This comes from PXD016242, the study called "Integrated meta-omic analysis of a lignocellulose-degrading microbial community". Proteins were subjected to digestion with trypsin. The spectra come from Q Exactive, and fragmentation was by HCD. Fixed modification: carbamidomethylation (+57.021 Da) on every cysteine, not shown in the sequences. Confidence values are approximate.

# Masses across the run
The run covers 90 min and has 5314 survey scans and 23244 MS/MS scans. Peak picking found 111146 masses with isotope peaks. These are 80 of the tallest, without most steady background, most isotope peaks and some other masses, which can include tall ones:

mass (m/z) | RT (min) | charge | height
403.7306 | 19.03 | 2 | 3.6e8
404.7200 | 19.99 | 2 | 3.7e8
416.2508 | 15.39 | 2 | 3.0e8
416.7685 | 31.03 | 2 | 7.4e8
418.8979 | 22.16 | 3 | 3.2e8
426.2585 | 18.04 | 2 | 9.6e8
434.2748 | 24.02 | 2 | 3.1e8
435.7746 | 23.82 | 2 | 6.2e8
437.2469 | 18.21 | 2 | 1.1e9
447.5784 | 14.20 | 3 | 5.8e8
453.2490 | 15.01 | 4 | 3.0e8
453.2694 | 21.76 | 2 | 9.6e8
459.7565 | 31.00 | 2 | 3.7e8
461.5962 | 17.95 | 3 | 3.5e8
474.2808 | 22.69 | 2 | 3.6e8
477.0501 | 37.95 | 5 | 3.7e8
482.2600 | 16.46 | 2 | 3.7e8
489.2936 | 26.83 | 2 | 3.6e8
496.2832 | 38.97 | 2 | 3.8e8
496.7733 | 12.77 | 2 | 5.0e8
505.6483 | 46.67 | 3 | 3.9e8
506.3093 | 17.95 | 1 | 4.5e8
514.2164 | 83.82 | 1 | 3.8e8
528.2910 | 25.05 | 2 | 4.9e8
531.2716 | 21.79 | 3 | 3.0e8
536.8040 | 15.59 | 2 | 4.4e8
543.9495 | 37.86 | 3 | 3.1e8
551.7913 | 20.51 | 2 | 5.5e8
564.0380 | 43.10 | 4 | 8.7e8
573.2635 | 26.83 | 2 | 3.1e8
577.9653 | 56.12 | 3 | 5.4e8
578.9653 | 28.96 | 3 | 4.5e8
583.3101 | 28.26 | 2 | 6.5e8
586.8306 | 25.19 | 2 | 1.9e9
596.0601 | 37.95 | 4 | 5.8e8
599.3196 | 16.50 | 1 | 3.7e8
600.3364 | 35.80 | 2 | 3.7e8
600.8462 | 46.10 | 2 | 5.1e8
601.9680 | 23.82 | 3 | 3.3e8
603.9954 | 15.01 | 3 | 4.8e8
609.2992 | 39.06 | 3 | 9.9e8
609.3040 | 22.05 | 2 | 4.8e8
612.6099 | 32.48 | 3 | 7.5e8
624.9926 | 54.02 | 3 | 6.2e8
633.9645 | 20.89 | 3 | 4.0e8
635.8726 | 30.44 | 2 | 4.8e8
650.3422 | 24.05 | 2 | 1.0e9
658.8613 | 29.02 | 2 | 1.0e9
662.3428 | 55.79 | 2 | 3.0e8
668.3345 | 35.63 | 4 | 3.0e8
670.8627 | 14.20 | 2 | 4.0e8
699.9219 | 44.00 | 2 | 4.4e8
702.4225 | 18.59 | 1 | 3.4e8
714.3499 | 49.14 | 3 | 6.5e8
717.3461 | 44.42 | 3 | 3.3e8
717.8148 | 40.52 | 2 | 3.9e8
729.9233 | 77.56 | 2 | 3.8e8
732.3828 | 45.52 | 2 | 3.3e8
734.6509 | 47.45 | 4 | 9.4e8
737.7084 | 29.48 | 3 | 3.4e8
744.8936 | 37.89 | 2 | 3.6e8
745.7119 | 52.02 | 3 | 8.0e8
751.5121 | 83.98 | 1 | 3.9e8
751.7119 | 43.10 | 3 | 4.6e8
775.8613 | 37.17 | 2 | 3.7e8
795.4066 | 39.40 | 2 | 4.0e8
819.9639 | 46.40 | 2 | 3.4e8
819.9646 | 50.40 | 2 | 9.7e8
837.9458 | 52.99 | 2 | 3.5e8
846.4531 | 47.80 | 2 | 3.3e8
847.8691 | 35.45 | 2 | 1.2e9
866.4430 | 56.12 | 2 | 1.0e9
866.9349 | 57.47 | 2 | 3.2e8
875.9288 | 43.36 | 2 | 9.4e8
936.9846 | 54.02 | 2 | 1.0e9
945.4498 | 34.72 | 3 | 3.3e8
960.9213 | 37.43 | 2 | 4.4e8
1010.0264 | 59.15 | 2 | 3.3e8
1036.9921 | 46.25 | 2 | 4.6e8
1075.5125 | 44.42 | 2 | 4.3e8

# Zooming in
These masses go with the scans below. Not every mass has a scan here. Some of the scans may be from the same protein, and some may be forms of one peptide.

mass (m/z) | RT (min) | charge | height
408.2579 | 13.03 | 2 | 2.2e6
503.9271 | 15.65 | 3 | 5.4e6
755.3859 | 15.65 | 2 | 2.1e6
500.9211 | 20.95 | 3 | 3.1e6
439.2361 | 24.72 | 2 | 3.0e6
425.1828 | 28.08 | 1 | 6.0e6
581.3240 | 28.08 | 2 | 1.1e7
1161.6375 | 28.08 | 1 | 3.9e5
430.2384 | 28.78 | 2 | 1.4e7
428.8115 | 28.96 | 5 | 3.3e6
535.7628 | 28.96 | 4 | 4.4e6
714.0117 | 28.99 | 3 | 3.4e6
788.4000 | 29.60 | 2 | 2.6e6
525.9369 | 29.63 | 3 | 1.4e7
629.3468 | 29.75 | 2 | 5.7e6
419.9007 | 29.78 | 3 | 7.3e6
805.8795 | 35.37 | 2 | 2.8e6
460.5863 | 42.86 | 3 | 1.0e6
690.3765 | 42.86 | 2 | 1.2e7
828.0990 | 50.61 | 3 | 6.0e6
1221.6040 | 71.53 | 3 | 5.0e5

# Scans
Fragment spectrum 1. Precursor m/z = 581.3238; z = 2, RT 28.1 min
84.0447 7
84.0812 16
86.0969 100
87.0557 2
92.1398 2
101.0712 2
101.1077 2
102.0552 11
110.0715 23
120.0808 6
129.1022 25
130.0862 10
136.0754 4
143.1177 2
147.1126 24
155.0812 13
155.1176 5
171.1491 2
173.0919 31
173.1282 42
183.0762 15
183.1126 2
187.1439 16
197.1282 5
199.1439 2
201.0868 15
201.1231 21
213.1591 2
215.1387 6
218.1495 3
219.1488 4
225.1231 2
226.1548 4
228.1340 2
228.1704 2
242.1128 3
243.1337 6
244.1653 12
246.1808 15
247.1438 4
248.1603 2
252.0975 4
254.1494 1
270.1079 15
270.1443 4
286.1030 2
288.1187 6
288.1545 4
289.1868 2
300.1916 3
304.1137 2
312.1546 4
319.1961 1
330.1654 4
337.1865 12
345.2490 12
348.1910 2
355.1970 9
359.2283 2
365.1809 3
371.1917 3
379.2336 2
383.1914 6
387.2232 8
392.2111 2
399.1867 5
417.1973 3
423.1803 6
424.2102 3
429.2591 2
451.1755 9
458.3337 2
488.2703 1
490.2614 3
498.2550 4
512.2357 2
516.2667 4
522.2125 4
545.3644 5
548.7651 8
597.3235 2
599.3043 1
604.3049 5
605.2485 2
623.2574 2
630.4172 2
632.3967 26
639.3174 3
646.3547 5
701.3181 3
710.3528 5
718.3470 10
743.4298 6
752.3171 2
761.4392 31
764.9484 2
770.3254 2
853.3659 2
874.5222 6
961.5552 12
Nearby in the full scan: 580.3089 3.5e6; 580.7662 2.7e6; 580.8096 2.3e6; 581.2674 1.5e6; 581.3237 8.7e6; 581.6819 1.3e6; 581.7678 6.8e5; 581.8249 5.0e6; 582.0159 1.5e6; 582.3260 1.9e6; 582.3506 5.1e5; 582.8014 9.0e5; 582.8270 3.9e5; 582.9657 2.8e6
Annotated peaks: 147.11 (y1), 246.18 (y2), 345.25 (y3), 458.33 (y4), 545.36 (y5), 632.40 (y6), 761.44 (y7), 874.52 (y8), 961.56 (y9), 201.09 (b2), 288.12 (b3), 129.10 (y1-H2O), 130.09 (y1-NH3), 228.17 (y2-H2O), 743.43 (y7-H2O), 183.08 (b2-H2O), 270.11 (b3-H2O), 383.19 (b4-H2O), 512.24 (b5-H2O), 102.06 (a1), 173.09 (a2), 171.15 (internal-VV-CO), 173.13 (internal-SL-CO), 183.11 (internal-SL-H2O), 199.14 (internal-VV), 201.12 (internal-SL), 213.16 (internal-IV), 215.14 (internal-LE-CO), 225.12 (internal-LE-H2O), 243.13 (internal-LE), 270.14 (internal-SSI-H2O), 286.10 (internal-ESS-H2O), 288.15 (internal-SSI), 300.19 (internal-SIV), 304.11 (internal-ESS), 312.15 (internal-SLE-H2O), 330.17 (internal-SLE), 387.22 (internal-SSIV), 417.20 (internal-SLES), 84.04 (imm. E-H2O), 84.08 (imm. K-NH3), 86.10 (imm. L/I), 101.11 (imm. K)
Putative peptide: EASLESSIVVK [almost certain, 99%]
Source protein: Asparagine--tRNA ligase (asnS, B5Y849, Coprothermobacter proteolyticus)
Likely also present: QLSLNNSNAAK [z=2] - 218.15 (y2), 289.19 (y3), 490.26 (y5), 604.30 (y6), 718.35 (y7)

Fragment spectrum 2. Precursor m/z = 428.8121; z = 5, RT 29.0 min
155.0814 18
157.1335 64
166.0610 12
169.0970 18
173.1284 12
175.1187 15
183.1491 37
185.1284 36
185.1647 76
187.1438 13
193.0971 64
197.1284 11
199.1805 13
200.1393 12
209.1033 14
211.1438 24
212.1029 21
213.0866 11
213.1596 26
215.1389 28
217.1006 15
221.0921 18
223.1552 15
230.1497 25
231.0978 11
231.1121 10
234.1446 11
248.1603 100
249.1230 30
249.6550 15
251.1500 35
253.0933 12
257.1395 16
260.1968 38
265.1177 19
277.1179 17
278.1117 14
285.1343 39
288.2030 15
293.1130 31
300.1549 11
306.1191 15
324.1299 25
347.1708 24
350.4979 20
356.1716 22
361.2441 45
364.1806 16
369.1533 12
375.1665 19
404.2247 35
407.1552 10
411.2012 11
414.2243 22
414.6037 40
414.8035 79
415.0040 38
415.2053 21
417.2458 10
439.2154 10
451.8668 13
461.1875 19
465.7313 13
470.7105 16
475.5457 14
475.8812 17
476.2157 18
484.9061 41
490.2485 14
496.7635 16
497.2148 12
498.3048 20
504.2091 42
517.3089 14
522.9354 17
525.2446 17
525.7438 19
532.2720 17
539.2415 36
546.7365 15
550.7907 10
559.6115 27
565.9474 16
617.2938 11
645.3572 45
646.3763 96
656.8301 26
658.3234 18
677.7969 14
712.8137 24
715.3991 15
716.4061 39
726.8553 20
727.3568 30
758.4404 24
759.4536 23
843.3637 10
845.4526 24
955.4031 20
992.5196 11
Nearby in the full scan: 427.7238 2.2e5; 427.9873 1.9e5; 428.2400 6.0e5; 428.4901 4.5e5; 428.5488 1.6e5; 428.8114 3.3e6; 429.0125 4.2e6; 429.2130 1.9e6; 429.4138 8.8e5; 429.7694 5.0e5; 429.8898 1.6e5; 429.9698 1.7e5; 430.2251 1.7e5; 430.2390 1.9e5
Annotated peaks: 248.16 (y2), 361.24 (y3), 498.30 (y4), 249.66 (y4²⁺), 716.41 (y6), 845.45 (y7), 992.52 (y8), 496.76 (y8²⁺), 658.32 (y11²⁺), 439.22 (y11³⁺), 726.86 (y12²⁺), 484.91 (y12³⁺), 414.60 (y18⁵⁺), 169.10 (b2), 712.81 (b13²⁺), 475.55 (b13³⁺), 230.15 (y2-H2O), 414.22 (y7-H2O²⁺), 414.80 (y18⁵⁺ M+1), 415.00 (y18⁵⁺ M+2), 415.21 (y18⁵⁺ M+3), 475.88 (b13³⁺ M+1), 476.22 (b13³⁺ M+2), 727.36 (y12²⁺ M+1)
Putative peptide: APGGYEIHADHFEAFHITK [almost certain, 99%]
Source protein: Asparagine--tRNA ligase (asnS, B5Y849, Coprothermobacter proteolyticus)

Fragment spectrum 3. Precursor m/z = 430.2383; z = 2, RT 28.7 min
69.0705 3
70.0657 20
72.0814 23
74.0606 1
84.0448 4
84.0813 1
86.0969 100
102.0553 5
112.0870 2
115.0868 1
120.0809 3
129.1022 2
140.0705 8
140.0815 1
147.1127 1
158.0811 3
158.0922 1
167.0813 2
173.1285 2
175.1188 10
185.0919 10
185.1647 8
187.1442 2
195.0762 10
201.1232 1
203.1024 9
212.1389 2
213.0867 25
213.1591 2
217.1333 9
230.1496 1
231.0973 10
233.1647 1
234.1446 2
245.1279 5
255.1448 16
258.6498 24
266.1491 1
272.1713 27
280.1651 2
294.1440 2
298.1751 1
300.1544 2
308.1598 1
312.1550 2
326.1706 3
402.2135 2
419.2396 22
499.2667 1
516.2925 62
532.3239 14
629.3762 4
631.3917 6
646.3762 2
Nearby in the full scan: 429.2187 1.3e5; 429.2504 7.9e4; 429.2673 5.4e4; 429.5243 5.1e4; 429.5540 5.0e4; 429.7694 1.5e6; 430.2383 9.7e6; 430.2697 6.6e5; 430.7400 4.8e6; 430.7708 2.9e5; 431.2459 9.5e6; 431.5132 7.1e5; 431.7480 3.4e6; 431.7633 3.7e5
Annotated peaks: 175.12 (y1), 272.17 (y2), 419.24 (y3), 516.29 (y4), 258.65 (y4²⁺), 629.38 (y5), 231.10 (b2), 158.09 (y1-NH3), 255.14 (y2-NH3), 402.21 (y3-NH3), 499.27 (y4-NH3), 213.09 (b2-H2O), 326.17 (b3-H2O), 102.06 (a1), 203.10 (a2), 217.13 (internal-PF-CO), 245.13 (internal-PF), 70.07 (imm. P), 74.06 (imm. T), 84.04 (imm. E-H2O), 86.10 (imm. L/I), 112.09 (imm. R-NH3), 120.08 (imm. F)
Putative peptide: ETIPFPR [highly likely, 85%] or something else [less likely, 15%]
Source protein: Asparagine--tRNA ligase (asnS, B5Y849, Coprothermobacter proteolyticus)

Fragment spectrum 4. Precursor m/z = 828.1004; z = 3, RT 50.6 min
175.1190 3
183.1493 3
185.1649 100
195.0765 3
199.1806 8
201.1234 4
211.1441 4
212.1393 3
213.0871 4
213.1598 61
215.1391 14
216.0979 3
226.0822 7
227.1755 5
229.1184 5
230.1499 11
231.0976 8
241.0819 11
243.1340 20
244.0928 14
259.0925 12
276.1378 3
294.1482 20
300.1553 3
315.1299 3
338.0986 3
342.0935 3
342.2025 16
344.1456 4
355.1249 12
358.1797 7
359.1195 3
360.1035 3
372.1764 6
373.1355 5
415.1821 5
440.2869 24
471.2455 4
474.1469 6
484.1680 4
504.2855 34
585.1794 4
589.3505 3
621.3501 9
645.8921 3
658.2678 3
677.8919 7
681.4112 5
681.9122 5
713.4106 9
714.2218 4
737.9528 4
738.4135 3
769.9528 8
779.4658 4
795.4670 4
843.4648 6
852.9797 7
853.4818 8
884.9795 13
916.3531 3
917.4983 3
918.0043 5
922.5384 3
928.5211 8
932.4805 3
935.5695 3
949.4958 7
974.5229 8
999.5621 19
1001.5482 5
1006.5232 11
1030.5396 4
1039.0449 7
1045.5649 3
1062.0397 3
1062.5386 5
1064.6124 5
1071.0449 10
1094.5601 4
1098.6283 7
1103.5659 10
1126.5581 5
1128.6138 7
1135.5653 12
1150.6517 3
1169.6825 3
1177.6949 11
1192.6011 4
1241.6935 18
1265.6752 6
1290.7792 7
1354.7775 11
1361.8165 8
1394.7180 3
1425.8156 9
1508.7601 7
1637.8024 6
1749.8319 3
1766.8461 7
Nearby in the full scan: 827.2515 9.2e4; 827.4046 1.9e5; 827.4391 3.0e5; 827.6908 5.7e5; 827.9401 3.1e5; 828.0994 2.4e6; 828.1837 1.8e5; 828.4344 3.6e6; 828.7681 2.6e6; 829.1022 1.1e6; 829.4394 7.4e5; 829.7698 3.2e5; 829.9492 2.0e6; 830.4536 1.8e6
Annotated peaks: 294.15 (y2), 504.29 (y4), 843.46 (y7), 999.56 (y8), 1128.61 (y9), 1241.69 (y10), 621.35 (y10²⁺), 1354.78 (y11), 677.89 (y11²⁺), 1425.82 (y12), 713.41 (y12²⁺), 769.95 (y13²⁺), 884.98 (y15²⁺), 949.50 (y16²⁺), 1006.52 (y17²⁺), 1071.04 (y18²⁺), 1135.57 (y19²⁺), 213.16 (b2), 342.20 (b3), 471.25 (b4), 230.15 (y2-CH4SO), 276.14 (y2-H2O), 440.29 (y4-CH4SO), 779.47 (y7-CH4SO), 935.57 (y8-CH4SO), 1064.61 (y9-CH4SO), 1177.69 (y10-CH4SO), 589.35 (y10-CH4SO²⁺), 1290.78 (y11-CH4SO), 645.89 (y11-CH4SO²⁺), 1361.82 (y12-CH4SO), 681.41 (y12-CH4SO²⁺), 737.95 (y13-CH4SO²⁺), 852.98 (y15-CH4SO²⁺), 917.50 (y16-CH4SO²⁺), 974.52 (y17-CH4SO²⁺), 1039.04 (y18-CH4SO²⁺), 1062.04 (y18-H2O²⁺), 1062.54 (y18-NH3²⁺), 1103.57 (y19-CH4SO²⁺), 1126.56 (y19-H2O²⁺), 185.16 (a2), 183.15 (internal-PL-CO), 199.18 (internal-IL-CO), 201.12 (internal-DL-CO), 211.14 (internal-PL), 215.14 (internal-LE-CO), 216.10 (internal-EN-CO), 226.08 (internal-EN-H2O), 227.18 (internal-IL), 229.12 (internal-DL), 231.10 (internal-EE-CO), 241.08 (internal-EE-H2O), 243.13 (internal-LE), 244.09 (internal-EN), 259.09 (internal-EE), 300.16 (internal-DLA), 342.09 (internal-EDD-H2O), 344.15 (internal-DDL), 355.12 (internal-EEN-H2O), 358.18 (internal-PLM[Oxidation]), 359.12 (internal-NED), 360.10 (internal-EDD), 372.18 (internal-LEE), 373.14 (internal-EEN), 415.18 (internal-DDLA), 474.15 (internal-NEDD), 681.91 (y12-CH4SO²⁺ M+1), 853.48 (y15-CH4SO²⁺ M+1), 918.00 (y16-CH4SO²⁺ M+1)
Putative peptide: VLEENEDDLAILERPLEPLM[Oxidation]K [almost certain, 99%]
Source protein: Asparagine--tRNA ligase (asnS, B5Y849, Coprothermobacter proteolyticus)

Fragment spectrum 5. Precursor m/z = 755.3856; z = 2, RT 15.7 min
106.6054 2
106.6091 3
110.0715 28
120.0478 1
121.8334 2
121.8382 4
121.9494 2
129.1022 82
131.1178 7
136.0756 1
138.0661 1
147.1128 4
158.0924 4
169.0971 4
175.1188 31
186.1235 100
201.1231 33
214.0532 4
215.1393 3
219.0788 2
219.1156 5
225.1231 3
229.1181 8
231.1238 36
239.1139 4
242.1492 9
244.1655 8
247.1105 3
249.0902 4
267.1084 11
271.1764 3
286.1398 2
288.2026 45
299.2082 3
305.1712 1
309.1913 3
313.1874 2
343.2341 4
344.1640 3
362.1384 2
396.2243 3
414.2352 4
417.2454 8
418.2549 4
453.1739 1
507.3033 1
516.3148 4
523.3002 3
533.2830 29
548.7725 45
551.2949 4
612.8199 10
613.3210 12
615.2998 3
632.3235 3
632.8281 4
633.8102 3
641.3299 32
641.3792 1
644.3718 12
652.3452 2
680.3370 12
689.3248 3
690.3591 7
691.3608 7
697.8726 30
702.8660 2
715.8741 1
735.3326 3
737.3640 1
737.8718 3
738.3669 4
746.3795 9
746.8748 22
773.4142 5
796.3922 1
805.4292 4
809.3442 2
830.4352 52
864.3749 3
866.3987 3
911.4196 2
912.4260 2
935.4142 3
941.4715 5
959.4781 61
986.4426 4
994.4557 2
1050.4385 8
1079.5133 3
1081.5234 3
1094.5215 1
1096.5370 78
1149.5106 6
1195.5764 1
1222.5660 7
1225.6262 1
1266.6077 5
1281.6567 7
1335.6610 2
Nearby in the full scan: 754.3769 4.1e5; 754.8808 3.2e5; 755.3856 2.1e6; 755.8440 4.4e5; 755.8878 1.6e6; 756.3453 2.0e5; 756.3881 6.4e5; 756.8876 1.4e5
Annotated peaks: 175.12 (y1), 288.20 (y2), 417.25 (y3), 516.31 (y4), 644.37 (y5), 773.41 (y6), 830.44 (y7), 959.48 (y8), 1096.54 (y9), 548.77 (y9²⁺), 612.82 (y10²⁺), 1281.66 (y11), 641.33 (y11²⁺), 697.87 (y12²⁺), 229.12 (b2), 286.14 (b3), 414.24 (b4), 551.29 (b5), 680.34 (b6), 737.36 (b7), 866.40 (b8), 994.46 (b9), 1222.57 (b11), 1335.66 (b12), 158.09 (y1-NH3), 271.18 (y2-NH3), 941.47 (y8-H2O), 1079.51 (y9-NH3), 632.32 (y11-H2O²⁺), 396.22 (b4-H2O), 533.28 (b5-H2O), 201.12 (a2), 523.30 (a5), 652.35 (a6), 746.38 (parent-H2O²⁺), 746.87 (parent-NH3²⁺), 186.12 (internal-GK), 239.11 (internal-HE-CO), 267.11 (internal-HE), 299.21 (internal-IGK), 453.17 (internal-HEGE), 110.07 (imm. H), 613.32 (y10²⁺ M+1), 632.83 (y11-H2O²⁺ M+1)
Putative peptide: DIGKHEGEQVELR [almost certain, 99%]
Source protein: Asparagine--tRNA ligase (asnS, B5Y849, Coprothermobacter proteolyticus)

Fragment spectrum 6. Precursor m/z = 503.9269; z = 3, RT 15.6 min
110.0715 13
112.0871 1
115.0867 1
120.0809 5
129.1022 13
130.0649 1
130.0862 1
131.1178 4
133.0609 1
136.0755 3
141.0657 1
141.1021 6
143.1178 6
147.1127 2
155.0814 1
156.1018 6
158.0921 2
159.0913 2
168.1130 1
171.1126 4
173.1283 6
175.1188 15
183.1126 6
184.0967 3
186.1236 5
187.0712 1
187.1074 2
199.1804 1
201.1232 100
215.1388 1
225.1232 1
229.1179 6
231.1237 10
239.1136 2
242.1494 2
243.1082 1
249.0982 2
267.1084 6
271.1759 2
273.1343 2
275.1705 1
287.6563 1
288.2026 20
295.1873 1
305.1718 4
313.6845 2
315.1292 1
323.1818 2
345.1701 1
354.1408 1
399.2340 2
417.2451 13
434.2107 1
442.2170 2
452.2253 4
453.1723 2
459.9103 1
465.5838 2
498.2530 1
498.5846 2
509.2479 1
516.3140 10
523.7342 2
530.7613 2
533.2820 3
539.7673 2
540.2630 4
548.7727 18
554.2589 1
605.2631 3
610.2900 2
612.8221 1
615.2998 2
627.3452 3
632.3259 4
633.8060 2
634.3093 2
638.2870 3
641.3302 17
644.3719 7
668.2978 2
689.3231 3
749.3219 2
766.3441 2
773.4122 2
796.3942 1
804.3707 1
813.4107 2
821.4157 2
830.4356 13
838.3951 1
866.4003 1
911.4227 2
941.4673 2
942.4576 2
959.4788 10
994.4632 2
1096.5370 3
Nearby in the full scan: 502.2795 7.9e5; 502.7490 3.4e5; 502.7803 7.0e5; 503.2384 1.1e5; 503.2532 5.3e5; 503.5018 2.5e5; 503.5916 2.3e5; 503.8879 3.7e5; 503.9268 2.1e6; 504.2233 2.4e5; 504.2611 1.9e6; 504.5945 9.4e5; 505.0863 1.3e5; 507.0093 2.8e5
The same neutral mass as scan 5, in a different charge state and at about the same time. The peaks in common include that scan's y5, y6, y7, y8, y9, y9²⁺, y10²⁺ and y11²⁺.
Annotated peaks: 175.12 (y1), 288.20 (y2), 417.25 (y3), 516.31 (y4), 644.37 (y5), 773.41 (y6), 830.44 (y7), 959.48 (y8), 1096.54 (y9), 548.77 (y9²⁺), 612.82 (y10²⁺), 641.33 (y11²⁺), 465.58 (y12³⁺), 229.12 (b2), 866.40 (b8), 994.46 (b9), 158.09 (y1-NH3), 271.18 (y2-NH3), 399.23 (y3-H2O), 627.35 (y5-NH3), 313.68 (y5-H2O²⁺), 813.41 (y7-NH3), 941.47 (y8-H2O), 942.46 (y8-NH3), 539.77 (y9-H2O²⁺), 540.26 (y9-NH3²⁺), 632.33 (y11-H2O²⁺), 533.28 (b5-H2O), 201.12 (a2), 498.25 (parent-NH3³⁺), 143.12 (internal-IG-CO), 171.11 (internal-IG), 186.12 (internal-GK), 187.07 (internal-EG), 239.11 (internal-HE-CO), 249.10 (internal-HE-H2O), 267.11 (internal-HE), 315.13 (internal-GEQ), 323.18 (internal-GKH), 452.23 (internal-GKHE), 453.17 (internal-HEGE), 110.07 (imm. H), 112.09 (imm. R-NH3), 498.58 (parent-NH3³⁺ M+1)
Putative peptide: DIGKHEGEQVELR [almost certain, 99%]
Source protein: Asparagine--tRNA ligase (asnS, B5Y849, Coprothermobacter proteolyticus)

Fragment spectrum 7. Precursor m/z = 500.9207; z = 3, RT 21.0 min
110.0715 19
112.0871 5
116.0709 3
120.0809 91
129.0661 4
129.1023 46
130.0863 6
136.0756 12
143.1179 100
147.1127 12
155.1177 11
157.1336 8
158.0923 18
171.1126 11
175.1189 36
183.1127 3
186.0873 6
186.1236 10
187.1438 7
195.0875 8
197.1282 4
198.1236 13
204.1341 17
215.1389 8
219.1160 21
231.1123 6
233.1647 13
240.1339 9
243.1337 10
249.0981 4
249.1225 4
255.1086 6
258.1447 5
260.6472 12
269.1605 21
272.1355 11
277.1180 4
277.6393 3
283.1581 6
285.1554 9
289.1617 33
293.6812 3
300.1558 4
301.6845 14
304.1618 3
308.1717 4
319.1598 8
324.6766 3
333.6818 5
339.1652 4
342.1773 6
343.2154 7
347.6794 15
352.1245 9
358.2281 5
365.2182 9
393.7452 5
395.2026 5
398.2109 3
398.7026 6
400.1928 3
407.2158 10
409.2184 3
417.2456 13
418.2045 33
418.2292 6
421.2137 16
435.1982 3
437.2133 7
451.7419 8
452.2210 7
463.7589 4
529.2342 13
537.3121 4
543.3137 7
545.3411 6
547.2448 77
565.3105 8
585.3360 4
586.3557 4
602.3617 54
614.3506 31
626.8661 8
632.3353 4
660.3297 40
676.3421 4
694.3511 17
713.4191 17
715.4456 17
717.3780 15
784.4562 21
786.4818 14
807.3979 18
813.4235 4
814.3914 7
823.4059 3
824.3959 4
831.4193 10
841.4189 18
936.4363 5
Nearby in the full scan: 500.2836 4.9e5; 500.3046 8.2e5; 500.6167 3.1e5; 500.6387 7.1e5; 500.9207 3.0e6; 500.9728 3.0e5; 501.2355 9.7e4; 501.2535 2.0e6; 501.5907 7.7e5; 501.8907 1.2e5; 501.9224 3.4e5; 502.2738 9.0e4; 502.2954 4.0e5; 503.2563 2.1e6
Annotated peaks: 175.12 (y1), 289.16 (y2), 418.20 (y3), 547.24 (y4), 660.33 (y5), 807.40 (y6), 936.44 (y7), 258.14 (b2), 395.20 (b3), 452.22 (b4), 565.31 (b5), 283.16 (b5²⁺), 694.35 (b6), 347.68 (b6²⁺), 841.42 (b7), 421.21 (b7²⁺), 158.09 (y1-NH3), 272.14 (y2-NH3), 400.19 (y3-H2O), 529.23 (y4-H2O), 240.13 (b2-H2O), 435.20 (b4-NH3), 676.34 (b6-H2O), 339.17 (b6-NH3²⁺), 823.41 (b7-H2O), 824.40 (b7-NH3), 537.31 (a5), 813.42 (a7), 143.12 (internal-GI-CO), 171.11 (internal-GI), 195.09 (internal-HG), 215.14 (internal-IE-CO), 243.13 (internal-IE), 249.12 (internal-EF-CO), 277.12 (internal-EF), 300.16 (internal-GIE), 308.17 (internal-HGI), 437.21 (internal-EHGI), 110.07 (imm. H), 112.09 (imm. R-NH3), 120.08 (imm. F)
Putative peptide: KEHGIEFLEENR [almost certain, 99%]
Source protein: Asparagine--tRNA ligase (asnS, B5Y849, Coprothermobacter proteolyticus)

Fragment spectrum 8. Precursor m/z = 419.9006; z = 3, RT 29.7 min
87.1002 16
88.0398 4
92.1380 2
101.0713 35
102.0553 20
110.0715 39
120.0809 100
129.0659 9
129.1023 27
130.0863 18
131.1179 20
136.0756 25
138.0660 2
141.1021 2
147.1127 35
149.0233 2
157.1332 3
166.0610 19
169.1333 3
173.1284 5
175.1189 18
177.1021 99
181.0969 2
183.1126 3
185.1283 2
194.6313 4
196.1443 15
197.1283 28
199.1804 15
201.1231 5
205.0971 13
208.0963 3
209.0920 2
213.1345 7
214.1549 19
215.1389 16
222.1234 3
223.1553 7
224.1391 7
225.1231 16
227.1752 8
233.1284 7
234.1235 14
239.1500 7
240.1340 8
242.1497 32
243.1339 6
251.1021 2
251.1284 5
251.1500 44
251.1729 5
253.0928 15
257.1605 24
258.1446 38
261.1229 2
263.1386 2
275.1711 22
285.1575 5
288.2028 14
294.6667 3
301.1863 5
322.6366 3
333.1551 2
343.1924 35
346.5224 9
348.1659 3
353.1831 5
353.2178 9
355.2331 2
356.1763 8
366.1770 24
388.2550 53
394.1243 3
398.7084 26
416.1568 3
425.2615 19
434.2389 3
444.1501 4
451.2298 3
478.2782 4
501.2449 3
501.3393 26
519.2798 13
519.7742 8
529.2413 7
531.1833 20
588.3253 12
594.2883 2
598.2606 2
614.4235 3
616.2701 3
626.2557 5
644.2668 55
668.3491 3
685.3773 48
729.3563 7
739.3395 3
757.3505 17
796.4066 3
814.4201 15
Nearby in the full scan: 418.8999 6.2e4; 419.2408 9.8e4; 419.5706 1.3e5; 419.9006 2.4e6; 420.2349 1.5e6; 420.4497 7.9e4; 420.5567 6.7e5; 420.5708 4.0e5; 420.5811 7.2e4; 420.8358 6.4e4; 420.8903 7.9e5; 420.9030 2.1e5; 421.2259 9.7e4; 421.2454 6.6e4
Annotated peaks: 147.11 (y1), 275.17 (y2), 388.26 (y3), 194.63 (y3²⁺), 501.34 (y4), 251.17 (y4²⁺), 614.42 (y5), 251.15 (b2), 366.18 (b3), 529.24 (b4), 644.27 (b5), 322.64 (b5²⁺), 757.35 (b6), 129.10 (y1-H2O), 130.09 (y1-NH3), 257.16 (y2-H2O), 258.14 (y2-NH3), 348.17 (b3-H2O), 626.26 (b5-H2O), 739.34 (b6-H2O), 223.16 (a2), 501.24 (a4), 616.27 (a5), 729.36 (a6), 355.23 (internal-LLQ), 394.12 (internal-DYD), 416.16 (internal-HDY), 531.18 (internal-HDYD), 88.04 (imm. D), 101.07 (imm. Q), 110.07 (imm. H), 136.08 (imm. Y)
Putative peptide: IHDYDLLLQK [almost certain, 99%]
Source protein: Asparagine--tRNA ligase (asnS, B5Y849, Coprothermobacter proteolyticus)

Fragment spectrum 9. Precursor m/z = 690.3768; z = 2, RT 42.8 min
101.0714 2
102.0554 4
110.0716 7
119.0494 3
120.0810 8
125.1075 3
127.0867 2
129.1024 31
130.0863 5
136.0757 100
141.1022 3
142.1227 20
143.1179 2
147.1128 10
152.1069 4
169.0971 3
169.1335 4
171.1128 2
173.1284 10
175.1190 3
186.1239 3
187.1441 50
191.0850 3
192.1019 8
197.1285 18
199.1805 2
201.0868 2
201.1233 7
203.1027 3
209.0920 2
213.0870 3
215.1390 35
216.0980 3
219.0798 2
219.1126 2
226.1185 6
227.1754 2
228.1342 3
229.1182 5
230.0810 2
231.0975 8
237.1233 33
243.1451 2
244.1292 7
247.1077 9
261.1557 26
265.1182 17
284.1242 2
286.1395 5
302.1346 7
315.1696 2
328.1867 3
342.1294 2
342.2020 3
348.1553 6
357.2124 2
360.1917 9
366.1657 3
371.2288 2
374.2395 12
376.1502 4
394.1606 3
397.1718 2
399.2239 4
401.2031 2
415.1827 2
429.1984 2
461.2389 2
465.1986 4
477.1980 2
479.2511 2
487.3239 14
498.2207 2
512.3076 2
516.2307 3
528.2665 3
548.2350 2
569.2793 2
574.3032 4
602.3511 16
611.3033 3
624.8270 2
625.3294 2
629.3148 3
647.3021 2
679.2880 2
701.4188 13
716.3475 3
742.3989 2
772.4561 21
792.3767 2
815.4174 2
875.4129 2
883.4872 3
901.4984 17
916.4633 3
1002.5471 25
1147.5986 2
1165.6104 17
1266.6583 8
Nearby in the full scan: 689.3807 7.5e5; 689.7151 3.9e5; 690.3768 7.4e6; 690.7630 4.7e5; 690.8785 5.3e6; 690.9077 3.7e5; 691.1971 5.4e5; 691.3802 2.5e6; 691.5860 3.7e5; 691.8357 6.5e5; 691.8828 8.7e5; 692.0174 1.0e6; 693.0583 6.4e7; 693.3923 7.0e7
Annotated peaks: 147.11 (y1), 261.16 (y2), 374.24 (y3), 487.32 (y4), 602.35 (y5), 701.42 (y6), 772.46 (y7), 901.50 (y8), 1002.55 (y9), 1165.61 (y10), 1266.66 (y11), 215.14 (b2), 479.25 (b4), 129.10 (y1-H2O), 130.09 (y1-NH3), 243.15 (y2-H2O), 244.13 (y2-NH3), 357.21 (y3-NH3), 883.49 (y8-H2O), 1147.60 (y10-H2O), 574.30 (y10-H2O²⁺), 624.83 (y11-H2O²⁺), 197.13 (b2-H2O), 360.19 (b3-H2O), 461.24 (b4-H2O), 875.41 (b8-H2O), 187.14 (a2), 143.12 (internal-AV-CO), 171.11 (internal-AV), 199.18 (internal-LL-CO), 201.09 (internal-EA), 201.12 (internal-DL-CO), 203.10 (internal-TE-CO), 213.09 (internal-TE-H2O), 227.18 (internal-LL), 228.13 (internal-LN), 229.12 (internal-DL), 231.10 (internal-TE), 237.12 (internal-TY-CO), 247.11 (internal-TY-H2O), 265.12 (internal-TY), 284.12 (internal-TEA-H2O), 286.14 (internal-AVD), 302.13 (internal-TEA), 328.19 (internal-VDL), 342.20 (internal-DLL), 348.16 (internal-TYT-H2O), 366.17 (internal-TYT), 376.15 (internal-YTE-H2O), 394.16 (internal-YTE), 399.22 (internal-AVDL), 401.20 (internal-TEAV), 415.18 (internal-EAVD), 465.20 (internal-YTEA), 102.06 (imm. E), 136.08 (imm. Y), 625.33 (y11-H2O²⁺ M+1)
Putative peptide: ITYTEAVDLLNK [almost certain, 99%]
Source protein: Asparagine--tRNA ligase (asnS, B5Y849, Coprothermobacter proteolyticus)

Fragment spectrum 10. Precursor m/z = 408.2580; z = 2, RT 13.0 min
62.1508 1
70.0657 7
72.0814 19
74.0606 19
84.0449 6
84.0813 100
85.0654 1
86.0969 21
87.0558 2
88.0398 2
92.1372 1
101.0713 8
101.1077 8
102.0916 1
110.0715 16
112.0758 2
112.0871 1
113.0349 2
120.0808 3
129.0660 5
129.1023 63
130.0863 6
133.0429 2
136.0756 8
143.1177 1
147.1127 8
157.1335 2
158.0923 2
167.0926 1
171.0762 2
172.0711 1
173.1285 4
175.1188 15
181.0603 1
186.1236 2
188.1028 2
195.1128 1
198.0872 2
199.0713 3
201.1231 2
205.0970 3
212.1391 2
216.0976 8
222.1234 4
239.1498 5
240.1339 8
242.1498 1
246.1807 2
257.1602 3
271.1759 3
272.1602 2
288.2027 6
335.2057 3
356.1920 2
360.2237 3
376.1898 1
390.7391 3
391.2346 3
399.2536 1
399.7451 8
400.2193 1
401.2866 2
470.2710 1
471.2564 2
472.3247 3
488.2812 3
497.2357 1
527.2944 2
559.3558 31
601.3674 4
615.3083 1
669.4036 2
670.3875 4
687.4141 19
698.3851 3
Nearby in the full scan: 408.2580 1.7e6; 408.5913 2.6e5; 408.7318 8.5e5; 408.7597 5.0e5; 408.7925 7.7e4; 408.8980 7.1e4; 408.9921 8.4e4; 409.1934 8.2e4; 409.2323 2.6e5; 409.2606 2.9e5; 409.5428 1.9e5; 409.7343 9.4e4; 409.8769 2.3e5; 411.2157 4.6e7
Annotated peaks: 175.12 (y1), 288.20 (y2), 401.29 (y3), 472.32 (y4), 559.36 (y5), 687.41 (y6), 257.16 (b2), 158.09 (y1-NH3), 271.18 (y2-NH3), 669.40 (y6-H2O), 670.39 (y6-NH3), 335.21 (y6-H2O²⁺), 239.15 (b2-H2O), 240.13 (b2-NH3), 101.11 (a1), 399.25 (parent-H2O²⁺), 399.75 (parent-NH3²⁺), 272.16 (internal-SAI), 400.22 (internal-QSAI), 84.04 (imm. Q-NH3), 84.08 (imm. K-NH3), 86.10 (imm. L/I), 101.07 (imm. Q), 112.09 (imm. R-NH3)
Putative peptide: KQSAILR [almost certain, 99%]
Source protein: Asparagine--tRNA ligase (asnS, B5Y849, Coprothermobacter proteolyticus)

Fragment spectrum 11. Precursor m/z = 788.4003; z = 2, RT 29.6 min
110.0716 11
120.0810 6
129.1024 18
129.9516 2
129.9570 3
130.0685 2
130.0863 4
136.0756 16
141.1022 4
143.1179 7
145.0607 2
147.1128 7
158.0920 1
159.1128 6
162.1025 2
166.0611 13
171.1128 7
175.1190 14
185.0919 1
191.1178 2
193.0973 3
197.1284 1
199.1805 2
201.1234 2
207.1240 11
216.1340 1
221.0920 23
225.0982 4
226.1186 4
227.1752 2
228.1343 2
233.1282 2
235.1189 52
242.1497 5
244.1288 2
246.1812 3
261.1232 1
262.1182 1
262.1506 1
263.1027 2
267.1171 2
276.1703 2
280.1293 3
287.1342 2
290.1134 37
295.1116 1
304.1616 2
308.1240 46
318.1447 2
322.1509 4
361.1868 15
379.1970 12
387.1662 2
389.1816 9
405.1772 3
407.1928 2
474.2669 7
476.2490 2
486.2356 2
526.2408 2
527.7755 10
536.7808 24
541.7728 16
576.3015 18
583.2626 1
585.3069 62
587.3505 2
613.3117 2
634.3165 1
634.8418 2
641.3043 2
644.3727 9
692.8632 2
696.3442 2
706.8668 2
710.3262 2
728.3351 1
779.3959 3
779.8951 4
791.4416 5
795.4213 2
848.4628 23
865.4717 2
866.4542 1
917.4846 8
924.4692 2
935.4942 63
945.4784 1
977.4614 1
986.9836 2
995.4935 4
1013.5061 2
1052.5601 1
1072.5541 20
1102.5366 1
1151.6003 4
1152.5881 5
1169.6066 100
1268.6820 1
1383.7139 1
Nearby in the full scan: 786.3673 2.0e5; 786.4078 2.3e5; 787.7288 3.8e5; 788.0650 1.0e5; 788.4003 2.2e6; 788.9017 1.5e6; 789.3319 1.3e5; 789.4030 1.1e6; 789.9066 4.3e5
Annotated peaks: 175.12 (y1), 304.16 (y2), 474.27 (y4), 587.35 (y5), 644.37 (y6), 791.44 (y7), 848.46 (y8), 935.49 (y9), 1072.55 (y10), 536.78 (y10²⁺), 1169.61 (y11), 585.31 (y11²⁺), 1268.68 (y12), 634.84 (y12²⁺), 706.87 (y14²⁺), 221.09 (b2), 308.12 (b3), 407.19 (b4), 641.30 (b6), 728.34 (b7), 1102.54 (b11), 158.09 (y1-NH3), 287.13 (y2-NH3), 917.48 (y9-H2O), 527.78 (y10-H2O²⁺), 1151.60 (y11-H2O), 1152.59 (y11-NH3), 576.30 (y11-H2O²⁺), 290.11 (b3-H2O), 389.18 (b4-H2O), 486.24 (b5-H2O), 710.33 (b7-H2O), 193.10 (a2), 280.13 (a3), 379.20 (a4), 613.31 (a6), 779.40 (parent-H2O²⁺), 143.12 (internal-GI-CO), 145.06 (internal-GS), 171.11 (internal-GI), 197.13 (internal-VP), 207.12 (internal-PH-CO), 225.10 (internal-HS), 226.12 (internal-GSV-H2O), 228.13 (internal-GIG), 235.12 (internal-PH), 244.13 (internal-GSV), 262.12 (internal-GFG), 322.15 (internal-PHS), 526.24 (internal-PHSGF), 583.26 (internal-PHSGFG), 110.07 (imm. H), 120.08 (imm. F), 136.08 (imm. Y), 779.90 (parent-H2O²⁺ M+1)
Putative peptide: YGSVPHSGFGIGLER [almost certain, 99%]
Source protein: Asparagine--tRNA ligase (asnS, B5Y849, Coprothermobacter proteolyticus)

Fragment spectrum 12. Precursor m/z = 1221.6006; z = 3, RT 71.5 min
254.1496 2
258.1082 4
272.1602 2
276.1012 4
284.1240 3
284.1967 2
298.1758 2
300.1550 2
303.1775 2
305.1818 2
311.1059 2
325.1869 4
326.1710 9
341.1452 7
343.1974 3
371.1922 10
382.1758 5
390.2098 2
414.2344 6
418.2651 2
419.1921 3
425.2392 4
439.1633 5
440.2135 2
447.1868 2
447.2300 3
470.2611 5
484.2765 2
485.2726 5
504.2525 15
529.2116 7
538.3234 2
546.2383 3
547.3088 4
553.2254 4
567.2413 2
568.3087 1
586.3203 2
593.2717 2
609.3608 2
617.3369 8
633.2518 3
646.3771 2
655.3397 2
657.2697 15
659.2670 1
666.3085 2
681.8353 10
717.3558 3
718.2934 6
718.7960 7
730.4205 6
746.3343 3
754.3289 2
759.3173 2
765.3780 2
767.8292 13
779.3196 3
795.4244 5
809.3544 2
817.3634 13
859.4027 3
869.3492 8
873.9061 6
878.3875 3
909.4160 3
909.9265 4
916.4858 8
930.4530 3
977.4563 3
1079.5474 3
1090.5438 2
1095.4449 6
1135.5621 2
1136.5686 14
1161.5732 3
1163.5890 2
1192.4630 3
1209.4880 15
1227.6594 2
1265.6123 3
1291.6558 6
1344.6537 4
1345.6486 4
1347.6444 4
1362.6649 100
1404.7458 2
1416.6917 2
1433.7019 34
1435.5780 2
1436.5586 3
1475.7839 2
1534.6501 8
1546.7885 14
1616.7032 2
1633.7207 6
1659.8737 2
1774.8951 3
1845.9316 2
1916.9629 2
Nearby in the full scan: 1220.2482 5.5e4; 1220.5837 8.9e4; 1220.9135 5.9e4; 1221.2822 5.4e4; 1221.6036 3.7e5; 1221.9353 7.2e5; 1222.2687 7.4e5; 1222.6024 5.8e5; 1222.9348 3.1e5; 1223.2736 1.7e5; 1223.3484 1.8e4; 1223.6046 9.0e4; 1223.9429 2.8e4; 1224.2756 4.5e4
Annotated peaks: 303.18 (y2), 390.21 (y3), 447.23 (y4), 504.25 (y5), 617.34 (y6), 730.42 (y7), 916.49 (y9), 1079.55 (y10), 1136.57 (y11), 1265.61 (y12), 1362.66 (y13), 681.84 (y13²⁺), 1433.70 (y14), 717.36 (y14²⁺), 1546.79 (y15), 1659.87 (y16), 1774.90 (y17), 1845.93 (y18), 1916.96 (y19), 382.18 (b3), 529.21 (b4), 657.27 (b5), 754.33 (b6), 869.35 (b7), 1095.44 (b9), 1209.49 (b10), 1435.58 (b12), 1534.65 (b13), 1633.72 (b14), 1344.65 (y13-H2O), 1345.65 (y13-NH3), 765.38 (y15-NH3²⁺), 593.27 (b5-CH4SO), 1192.46 (b10-NH3), 1616.70 (b14-NH3), 258.11 (internal-AAD), 276.10 (internal-M[Oxidation]Q), 284.12 (internal-PEG), 284.20 (internal-VLA), 300.16 (internal-ADL), 311.11 (internal-YM[Oxidation]), 326.17 (internal-PEV), 341.15 (internal-QPD), 371.19 (internal-LAAD), 425.24 (internal-PEVV), 439.16 (internal-YM[Oxidation]Q), 440.21 (internal-NPEV), 447.19 (internal-PEGY), 538.32 (internal-PEVVL), 553.23 (internal-PDPEN), 567.24 (internal-PENPE), 609.36 (internal-PEVVLA), 633.25 (internal-PEGYGE), 666.31 (internal-PENPEV)
Putative peptide: AFYM[Oxidation]QPDPENPEVVLAADLLAPEGYGEIIGGSQR [almost certain, 99%]
Source protein: Asparagine--tRNA ligase (asnS, B5Y849, Coprothermobacter proteolyticus)

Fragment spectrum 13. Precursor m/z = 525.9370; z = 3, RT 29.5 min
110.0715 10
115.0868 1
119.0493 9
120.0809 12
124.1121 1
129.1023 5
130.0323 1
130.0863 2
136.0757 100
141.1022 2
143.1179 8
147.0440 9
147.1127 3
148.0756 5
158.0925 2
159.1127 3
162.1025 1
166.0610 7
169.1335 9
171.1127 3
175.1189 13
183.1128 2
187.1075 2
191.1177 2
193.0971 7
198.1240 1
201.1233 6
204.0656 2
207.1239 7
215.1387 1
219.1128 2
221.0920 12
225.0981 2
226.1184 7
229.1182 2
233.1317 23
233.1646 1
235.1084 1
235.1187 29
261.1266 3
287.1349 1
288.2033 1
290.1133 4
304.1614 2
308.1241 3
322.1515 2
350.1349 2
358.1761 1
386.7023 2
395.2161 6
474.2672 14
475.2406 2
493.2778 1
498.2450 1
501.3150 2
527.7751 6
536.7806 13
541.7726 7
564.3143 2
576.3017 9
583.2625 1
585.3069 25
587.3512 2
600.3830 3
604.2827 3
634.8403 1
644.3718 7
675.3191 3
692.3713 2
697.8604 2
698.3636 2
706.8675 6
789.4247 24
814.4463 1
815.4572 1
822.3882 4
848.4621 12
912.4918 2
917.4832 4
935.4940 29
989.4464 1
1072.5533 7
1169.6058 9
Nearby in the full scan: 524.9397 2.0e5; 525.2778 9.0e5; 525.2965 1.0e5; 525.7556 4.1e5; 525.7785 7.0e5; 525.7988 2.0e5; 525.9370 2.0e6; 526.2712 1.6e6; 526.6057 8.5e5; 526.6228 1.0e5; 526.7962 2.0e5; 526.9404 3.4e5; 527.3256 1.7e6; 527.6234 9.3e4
Same neutral mass as scan 11, in a different charge state and at about the same time. Shared peaks include scan 11's y8, y9, y10, y10²⁺, y11, y11²⁺, y12²⁺ and y14²⁺.
Annotated peaks: 175.12 (y1), 304.16 (y2), 474.27 (y4), 587.35 (y5), 644.37 (y6), 848.46 (y8), 935.49 (y9), 1072.55 (y10), 536.78 (y10²⁺), 1169.61 (y11), 585.31 (y11²⁺), 634.84 (y12²⁺), 706.87 (y14²⁺), 221.09 (b2), 308.12 (b3), 989.45 (b10), 158.09 (y1-NH3), 287.13 (y2-NH3), 917.48 (y9-H2O), 527.78 (y10-H2O²⁺), 576.30 (y11-H2O²⁺), 697.86 (y14-H2O²⁺), 290.11 (b3-H2O), 193.10 (a2), 143.12 (internal-GI-CO), 159.11 (internal-SV-CO), 171.11 (internal-GI), 187.11 (internal-SV), 207.12 (internal-PH-CO), 225.10 (internal-HS), 235.12 (internal-PH), 322.15 (internal-PHS), 583.26 (internal-PHSGFG), 110.07 (imm. H), 120.08 (imm. F), 136.08 (imm. Y), 698.36 (y14-H2O²⁺ M+1)
Putative peptide: YGSVPHSGFGIGLER [almost certain, 99%]
Source protein: Asparagine--tRNA ligase (asnS, B5Y849, Coprothermobacter proteolyticus)

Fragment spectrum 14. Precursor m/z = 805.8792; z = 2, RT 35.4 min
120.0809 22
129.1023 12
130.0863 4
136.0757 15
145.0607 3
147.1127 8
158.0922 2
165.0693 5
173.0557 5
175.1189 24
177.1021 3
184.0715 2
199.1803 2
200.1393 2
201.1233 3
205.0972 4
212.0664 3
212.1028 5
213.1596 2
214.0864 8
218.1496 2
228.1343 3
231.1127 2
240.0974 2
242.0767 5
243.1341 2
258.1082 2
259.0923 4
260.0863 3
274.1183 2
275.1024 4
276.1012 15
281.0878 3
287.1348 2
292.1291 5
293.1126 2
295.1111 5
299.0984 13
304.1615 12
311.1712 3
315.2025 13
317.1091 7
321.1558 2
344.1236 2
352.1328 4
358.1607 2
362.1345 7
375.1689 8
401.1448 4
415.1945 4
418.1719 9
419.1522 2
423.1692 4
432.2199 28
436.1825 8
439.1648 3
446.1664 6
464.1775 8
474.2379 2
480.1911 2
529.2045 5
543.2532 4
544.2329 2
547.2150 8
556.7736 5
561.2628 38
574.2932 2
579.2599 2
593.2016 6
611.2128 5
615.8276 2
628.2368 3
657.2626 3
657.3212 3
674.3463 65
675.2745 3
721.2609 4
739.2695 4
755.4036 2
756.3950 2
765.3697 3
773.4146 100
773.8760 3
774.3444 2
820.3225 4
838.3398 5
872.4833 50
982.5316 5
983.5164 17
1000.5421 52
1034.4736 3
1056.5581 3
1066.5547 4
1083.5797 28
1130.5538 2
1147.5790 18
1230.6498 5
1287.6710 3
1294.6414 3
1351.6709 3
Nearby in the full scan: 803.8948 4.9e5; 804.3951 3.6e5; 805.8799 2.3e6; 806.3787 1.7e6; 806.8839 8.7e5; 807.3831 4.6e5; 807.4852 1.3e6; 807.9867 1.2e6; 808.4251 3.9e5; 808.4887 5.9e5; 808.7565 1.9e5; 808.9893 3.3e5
Annotated peaks: 175.12 (y1), 304.16 (y2), 432.22 (y3), 561.26 (y4), 674.35 (y5), 773.41 (y6), 872.48 (y7), 1000.54 (y8), 1147.58 (y9), 574.29 (y9²⁺), 1294.64 (y10), 1351.67 (y11), 173.06 (b2), 260.09 (b3), 317.11 (b4), 464.18 (b5), 611.21 (b6), 739.27 (b7), 838.34 (b8), 158.09 (y1-NH3), 287.13 (y2-NH3), 415.19 (y3-NH3), 543.25 (y4-H2O), 544.23 (y4-NH3), 657.32 (y5-NH3), 755.40 (y6-H2O), 756.40 (y6-NH3), 982.53 (y8-H2O), 983.52 (y8-NH3), 1083.58 (y9-CH4SO), 1130.55 (y9-NH3), 1230.65 (y10-CH4SO), 1287.67 (y11-CH4SO), 242.08 (b3-H2O), 299.10 (b4-H2O), 446.17 (b5-H2O), 547.22 (b6-CH4SO), 593.20 (b6-H2O), 675.27 (b7-CH4SO), 721.26 (b7-H2O), 774.34 (b8-CH4SO), 820.32 (b8-H2O), 145.06 (a2), 436.18 (a5), 773.88 (parent-CH4SO²⁺), 177.10 (internal-GF-CO), 200.14 (internal-QV-CO), 205.10 (internal-GF), 213.16 (internal-VL), 228.13 (internal-QV), 240.10 (internal-EQ-H2O), 243.13 (internal-LE), 258.11 (internal-EQ), 274.12 (internal-SGF-H2O), 276.10 (internal-M[Oxidation]Q), 292.13 (internal-SGF), 295.11 (internal-FM[Oxidation]), 352.13 (internal-GFM[Oxidation]), 375.17 (internal-M[Oxidation]QV), 423.17 (internal-FM[Oxidation]Q), 439.16 (internal-SGFM[Oxidation]), 474.24 (internal-M[Oxidation]QVV), 480.19 (internal-GFM[Oxidation]Q), 120.08 (imm. F)
Putative peptide: DGSGFM[Oxidation]QVVLEQER [almost certain, 99%]
Source protein: Asparagine--tRNA ligase (asnS, B5Y849, Coprothermobacter proteolyticus)

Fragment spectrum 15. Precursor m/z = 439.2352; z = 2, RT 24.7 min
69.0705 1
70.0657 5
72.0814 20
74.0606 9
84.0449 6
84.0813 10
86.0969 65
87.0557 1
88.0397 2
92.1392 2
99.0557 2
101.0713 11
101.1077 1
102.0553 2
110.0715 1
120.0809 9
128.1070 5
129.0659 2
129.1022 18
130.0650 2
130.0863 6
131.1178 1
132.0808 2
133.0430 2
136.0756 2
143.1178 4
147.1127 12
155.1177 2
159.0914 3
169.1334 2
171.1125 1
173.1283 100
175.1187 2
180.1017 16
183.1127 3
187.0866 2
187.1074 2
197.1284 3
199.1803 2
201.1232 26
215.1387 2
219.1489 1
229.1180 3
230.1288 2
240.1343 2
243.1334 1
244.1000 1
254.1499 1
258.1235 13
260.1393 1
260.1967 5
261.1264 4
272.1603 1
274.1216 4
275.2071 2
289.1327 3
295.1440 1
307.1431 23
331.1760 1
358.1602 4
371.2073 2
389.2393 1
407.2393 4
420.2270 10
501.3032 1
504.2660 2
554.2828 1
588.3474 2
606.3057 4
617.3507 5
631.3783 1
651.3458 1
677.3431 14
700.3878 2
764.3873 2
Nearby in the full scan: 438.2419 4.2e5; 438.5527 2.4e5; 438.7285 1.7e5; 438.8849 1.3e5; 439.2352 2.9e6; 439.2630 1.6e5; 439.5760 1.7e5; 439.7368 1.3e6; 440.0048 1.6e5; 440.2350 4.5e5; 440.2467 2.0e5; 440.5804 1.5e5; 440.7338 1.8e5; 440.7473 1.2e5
Annotated peaks: 147.11 (y1), 307.14 (y2), 420.23 (y3), 606.31 (y4), 677.34 (y5), 201.12 (b2), 272.16 (b3), 129.10 (y1-H2O), 130.09 (y1-NH3), 289.13 (y2-H2O), 295.14 (y4-NH3²⁺), 183.11 (b2-H2O), 254.15 (b3-H2O), 74.06 (a1), 173.13 (a2), 143.12 (internal-VA-CO), 171.11 (internal-VA), 230.13 (internal-AW-CO), 258.12 (internal-AW), 274.12 (internal-IC), 371.21 (internal-AWI), 72.08 (imm. V), 84.08 (imm. K-NH3), 86.10 (imm. L/I), 101.11 (imm. K), 133.04 (imm. C(cam)), 159.09 (imm. W)
Putative peptide: TVAWICK [almost certain, 98%]
Source protein: Asparagine--tRNA ligase (asnS, B5Y849, Coprothermobacter proteolyticus)

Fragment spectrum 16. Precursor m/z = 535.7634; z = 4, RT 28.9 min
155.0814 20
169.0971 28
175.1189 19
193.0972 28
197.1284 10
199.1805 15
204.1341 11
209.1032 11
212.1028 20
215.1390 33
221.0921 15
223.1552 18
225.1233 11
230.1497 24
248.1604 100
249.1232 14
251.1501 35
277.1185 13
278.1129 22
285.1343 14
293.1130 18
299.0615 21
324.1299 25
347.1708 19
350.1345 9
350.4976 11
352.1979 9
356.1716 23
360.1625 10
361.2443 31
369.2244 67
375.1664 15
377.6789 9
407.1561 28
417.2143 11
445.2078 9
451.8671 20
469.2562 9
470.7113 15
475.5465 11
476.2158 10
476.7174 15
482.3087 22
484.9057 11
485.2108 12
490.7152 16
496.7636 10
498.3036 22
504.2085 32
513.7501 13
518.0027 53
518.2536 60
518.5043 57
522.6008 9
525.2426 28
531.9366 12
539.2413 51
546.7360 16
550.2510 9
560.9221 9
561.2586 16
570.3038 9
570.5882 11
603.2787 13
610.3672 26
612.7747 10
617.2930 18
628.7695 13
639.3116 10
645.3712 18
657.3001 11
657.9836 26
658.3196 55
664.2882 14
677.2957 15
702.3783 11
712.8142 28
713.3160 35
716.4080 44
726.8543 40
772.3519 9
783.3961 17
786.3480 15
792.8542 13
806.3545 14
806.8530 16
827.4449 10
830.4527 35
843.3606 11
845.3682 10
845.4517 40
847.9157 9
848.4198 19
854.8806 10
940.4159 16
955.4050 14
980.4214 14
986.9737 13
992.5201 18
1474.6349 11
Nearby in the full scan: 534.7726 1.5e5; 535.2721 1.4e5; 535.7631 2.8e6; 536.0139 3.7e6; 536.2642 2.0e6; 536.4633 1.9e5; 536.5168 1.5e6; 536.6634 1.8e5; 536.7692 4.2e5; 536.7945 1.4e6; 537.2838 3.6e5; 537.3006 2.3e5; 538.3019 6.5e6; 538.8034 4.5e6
The same neutral mass as scan 2, in a different charge state and at about the same time. The peaks in common include scan 2's y4, y6, y7, y8, y8²⁺, y11²⁺, y12²⁺ and y12³⁺.
Annotated peaks: 248.16 (y2), 361.24 (y3), 498.30 (y4), 645.37 (y5), 716.41 (y6), 845.45 (y7), 992.52 (y8), 496.76 (y8²⁺), 658.32 (y11²⁺), 726.85 (y12²⁺), 484.91 (y12³⁺), 783.40 (y13²⁺), 522.60 (y13³⁺), 847.92 (y14²⁺), 657.98 (y17³⁺), 518.00 (y18⁴⁺), 169.10 (b2), 712.81 (b13²⁺), 475.55 (b13³⁺), 230.15 (y2-H2O), 827.44 (y7-H2O), 212.10 (internal-PGG), 278.11 (internal-GGY), 324.13 (internal-HAD), 350.13 (internal-GYE), 352.20 (internal-HIT), 356.17 (internal-AFH), 375.17 (internal-PGGY), 407.16 (internal-GGYE), 469.26 (internal-AFHI), 485.21 (internal-HFEA), 504.21 (internal-PGGYE), 617.29 (internal-PGGYEI), 518.25 (y18⁴⁺ M+1), 518.50 (y18⁴⁺ M+2), 713.32 (b13²⁺ M+1)
Putative peptide: APGGYEIHADHFEAFHITK [almost certain, 99%]
Source protein: Asparagine--tRNA ligase (asnS, B5Y849, Coprothermobacter proteolyticus)

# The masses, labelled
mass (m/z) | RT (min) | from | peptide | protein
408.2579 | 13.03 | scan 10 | KQSAILR | asnS
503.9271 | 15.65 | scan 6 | DIGKHEGEQVELR | asnS
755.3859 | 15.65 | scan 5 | DIGKHEGEQVELR | asnS
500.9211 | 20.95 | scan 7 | KEHGIEFLEENR | asnS
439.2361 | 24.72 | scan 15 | TVAWICK | asnS
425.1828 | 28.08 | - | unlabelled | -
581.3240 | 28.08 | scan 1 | EASLESSIVVK | asnS
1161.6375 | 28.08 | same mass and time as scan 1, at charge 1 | EASLESSIVVK | asnS
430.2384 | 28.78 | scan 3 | ETIPFPR | asnS
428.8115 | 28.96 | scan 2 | APGGYEIHADHFEAFHITK | asnS
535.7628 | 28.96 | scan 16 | APGGYEIHADHFEAFHITK | asnS
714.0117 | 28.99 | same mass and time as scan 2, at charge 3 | APGGYEIHADHFEAFHITK | asnS
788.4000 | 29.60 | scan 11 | YGSVPHSGFGIGLER | asnS
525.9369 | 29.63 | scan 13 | YGSVPHSGFGIGLER | asnS
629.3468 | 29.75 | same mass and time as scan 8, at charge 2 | IHDYDLLLQK | asnS
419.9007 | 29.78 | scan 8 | IHDYDLLLQK | asnS
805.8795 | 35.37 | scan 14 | DGSGFM[Oxidation]QVVLEQER | asnS
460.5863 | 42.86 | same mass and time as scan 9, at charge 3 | ITYTEAVDLLNK | asnS
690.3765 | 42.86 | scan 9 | ITYTEAVDLLNK | asnS
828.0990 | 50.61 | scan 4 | VLEENEDDLAILERPLEPLM[Oxidation]K | asnS
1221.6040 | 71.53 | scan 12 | AFYM[Oxidation]QPDPENPEVVLAADLLAPEGYGEIIGGSQR | asnS

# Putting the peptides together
- Scans 1, 2, 3, 4, 5, 6, 7, 8, 9, 10, 11, 12, 13, 14, 15 and 16: 13 peptides of Asparagine--tRNA ligase (asnS, B5Y849, Coprothermobacter proteolyticus). These scans cover residues 6-18, 37-50, 61-71, 80-98, 105-116, 124-130, 248-268, 276-287, 325-368, 388-409 and 415-421 of its 428 residues.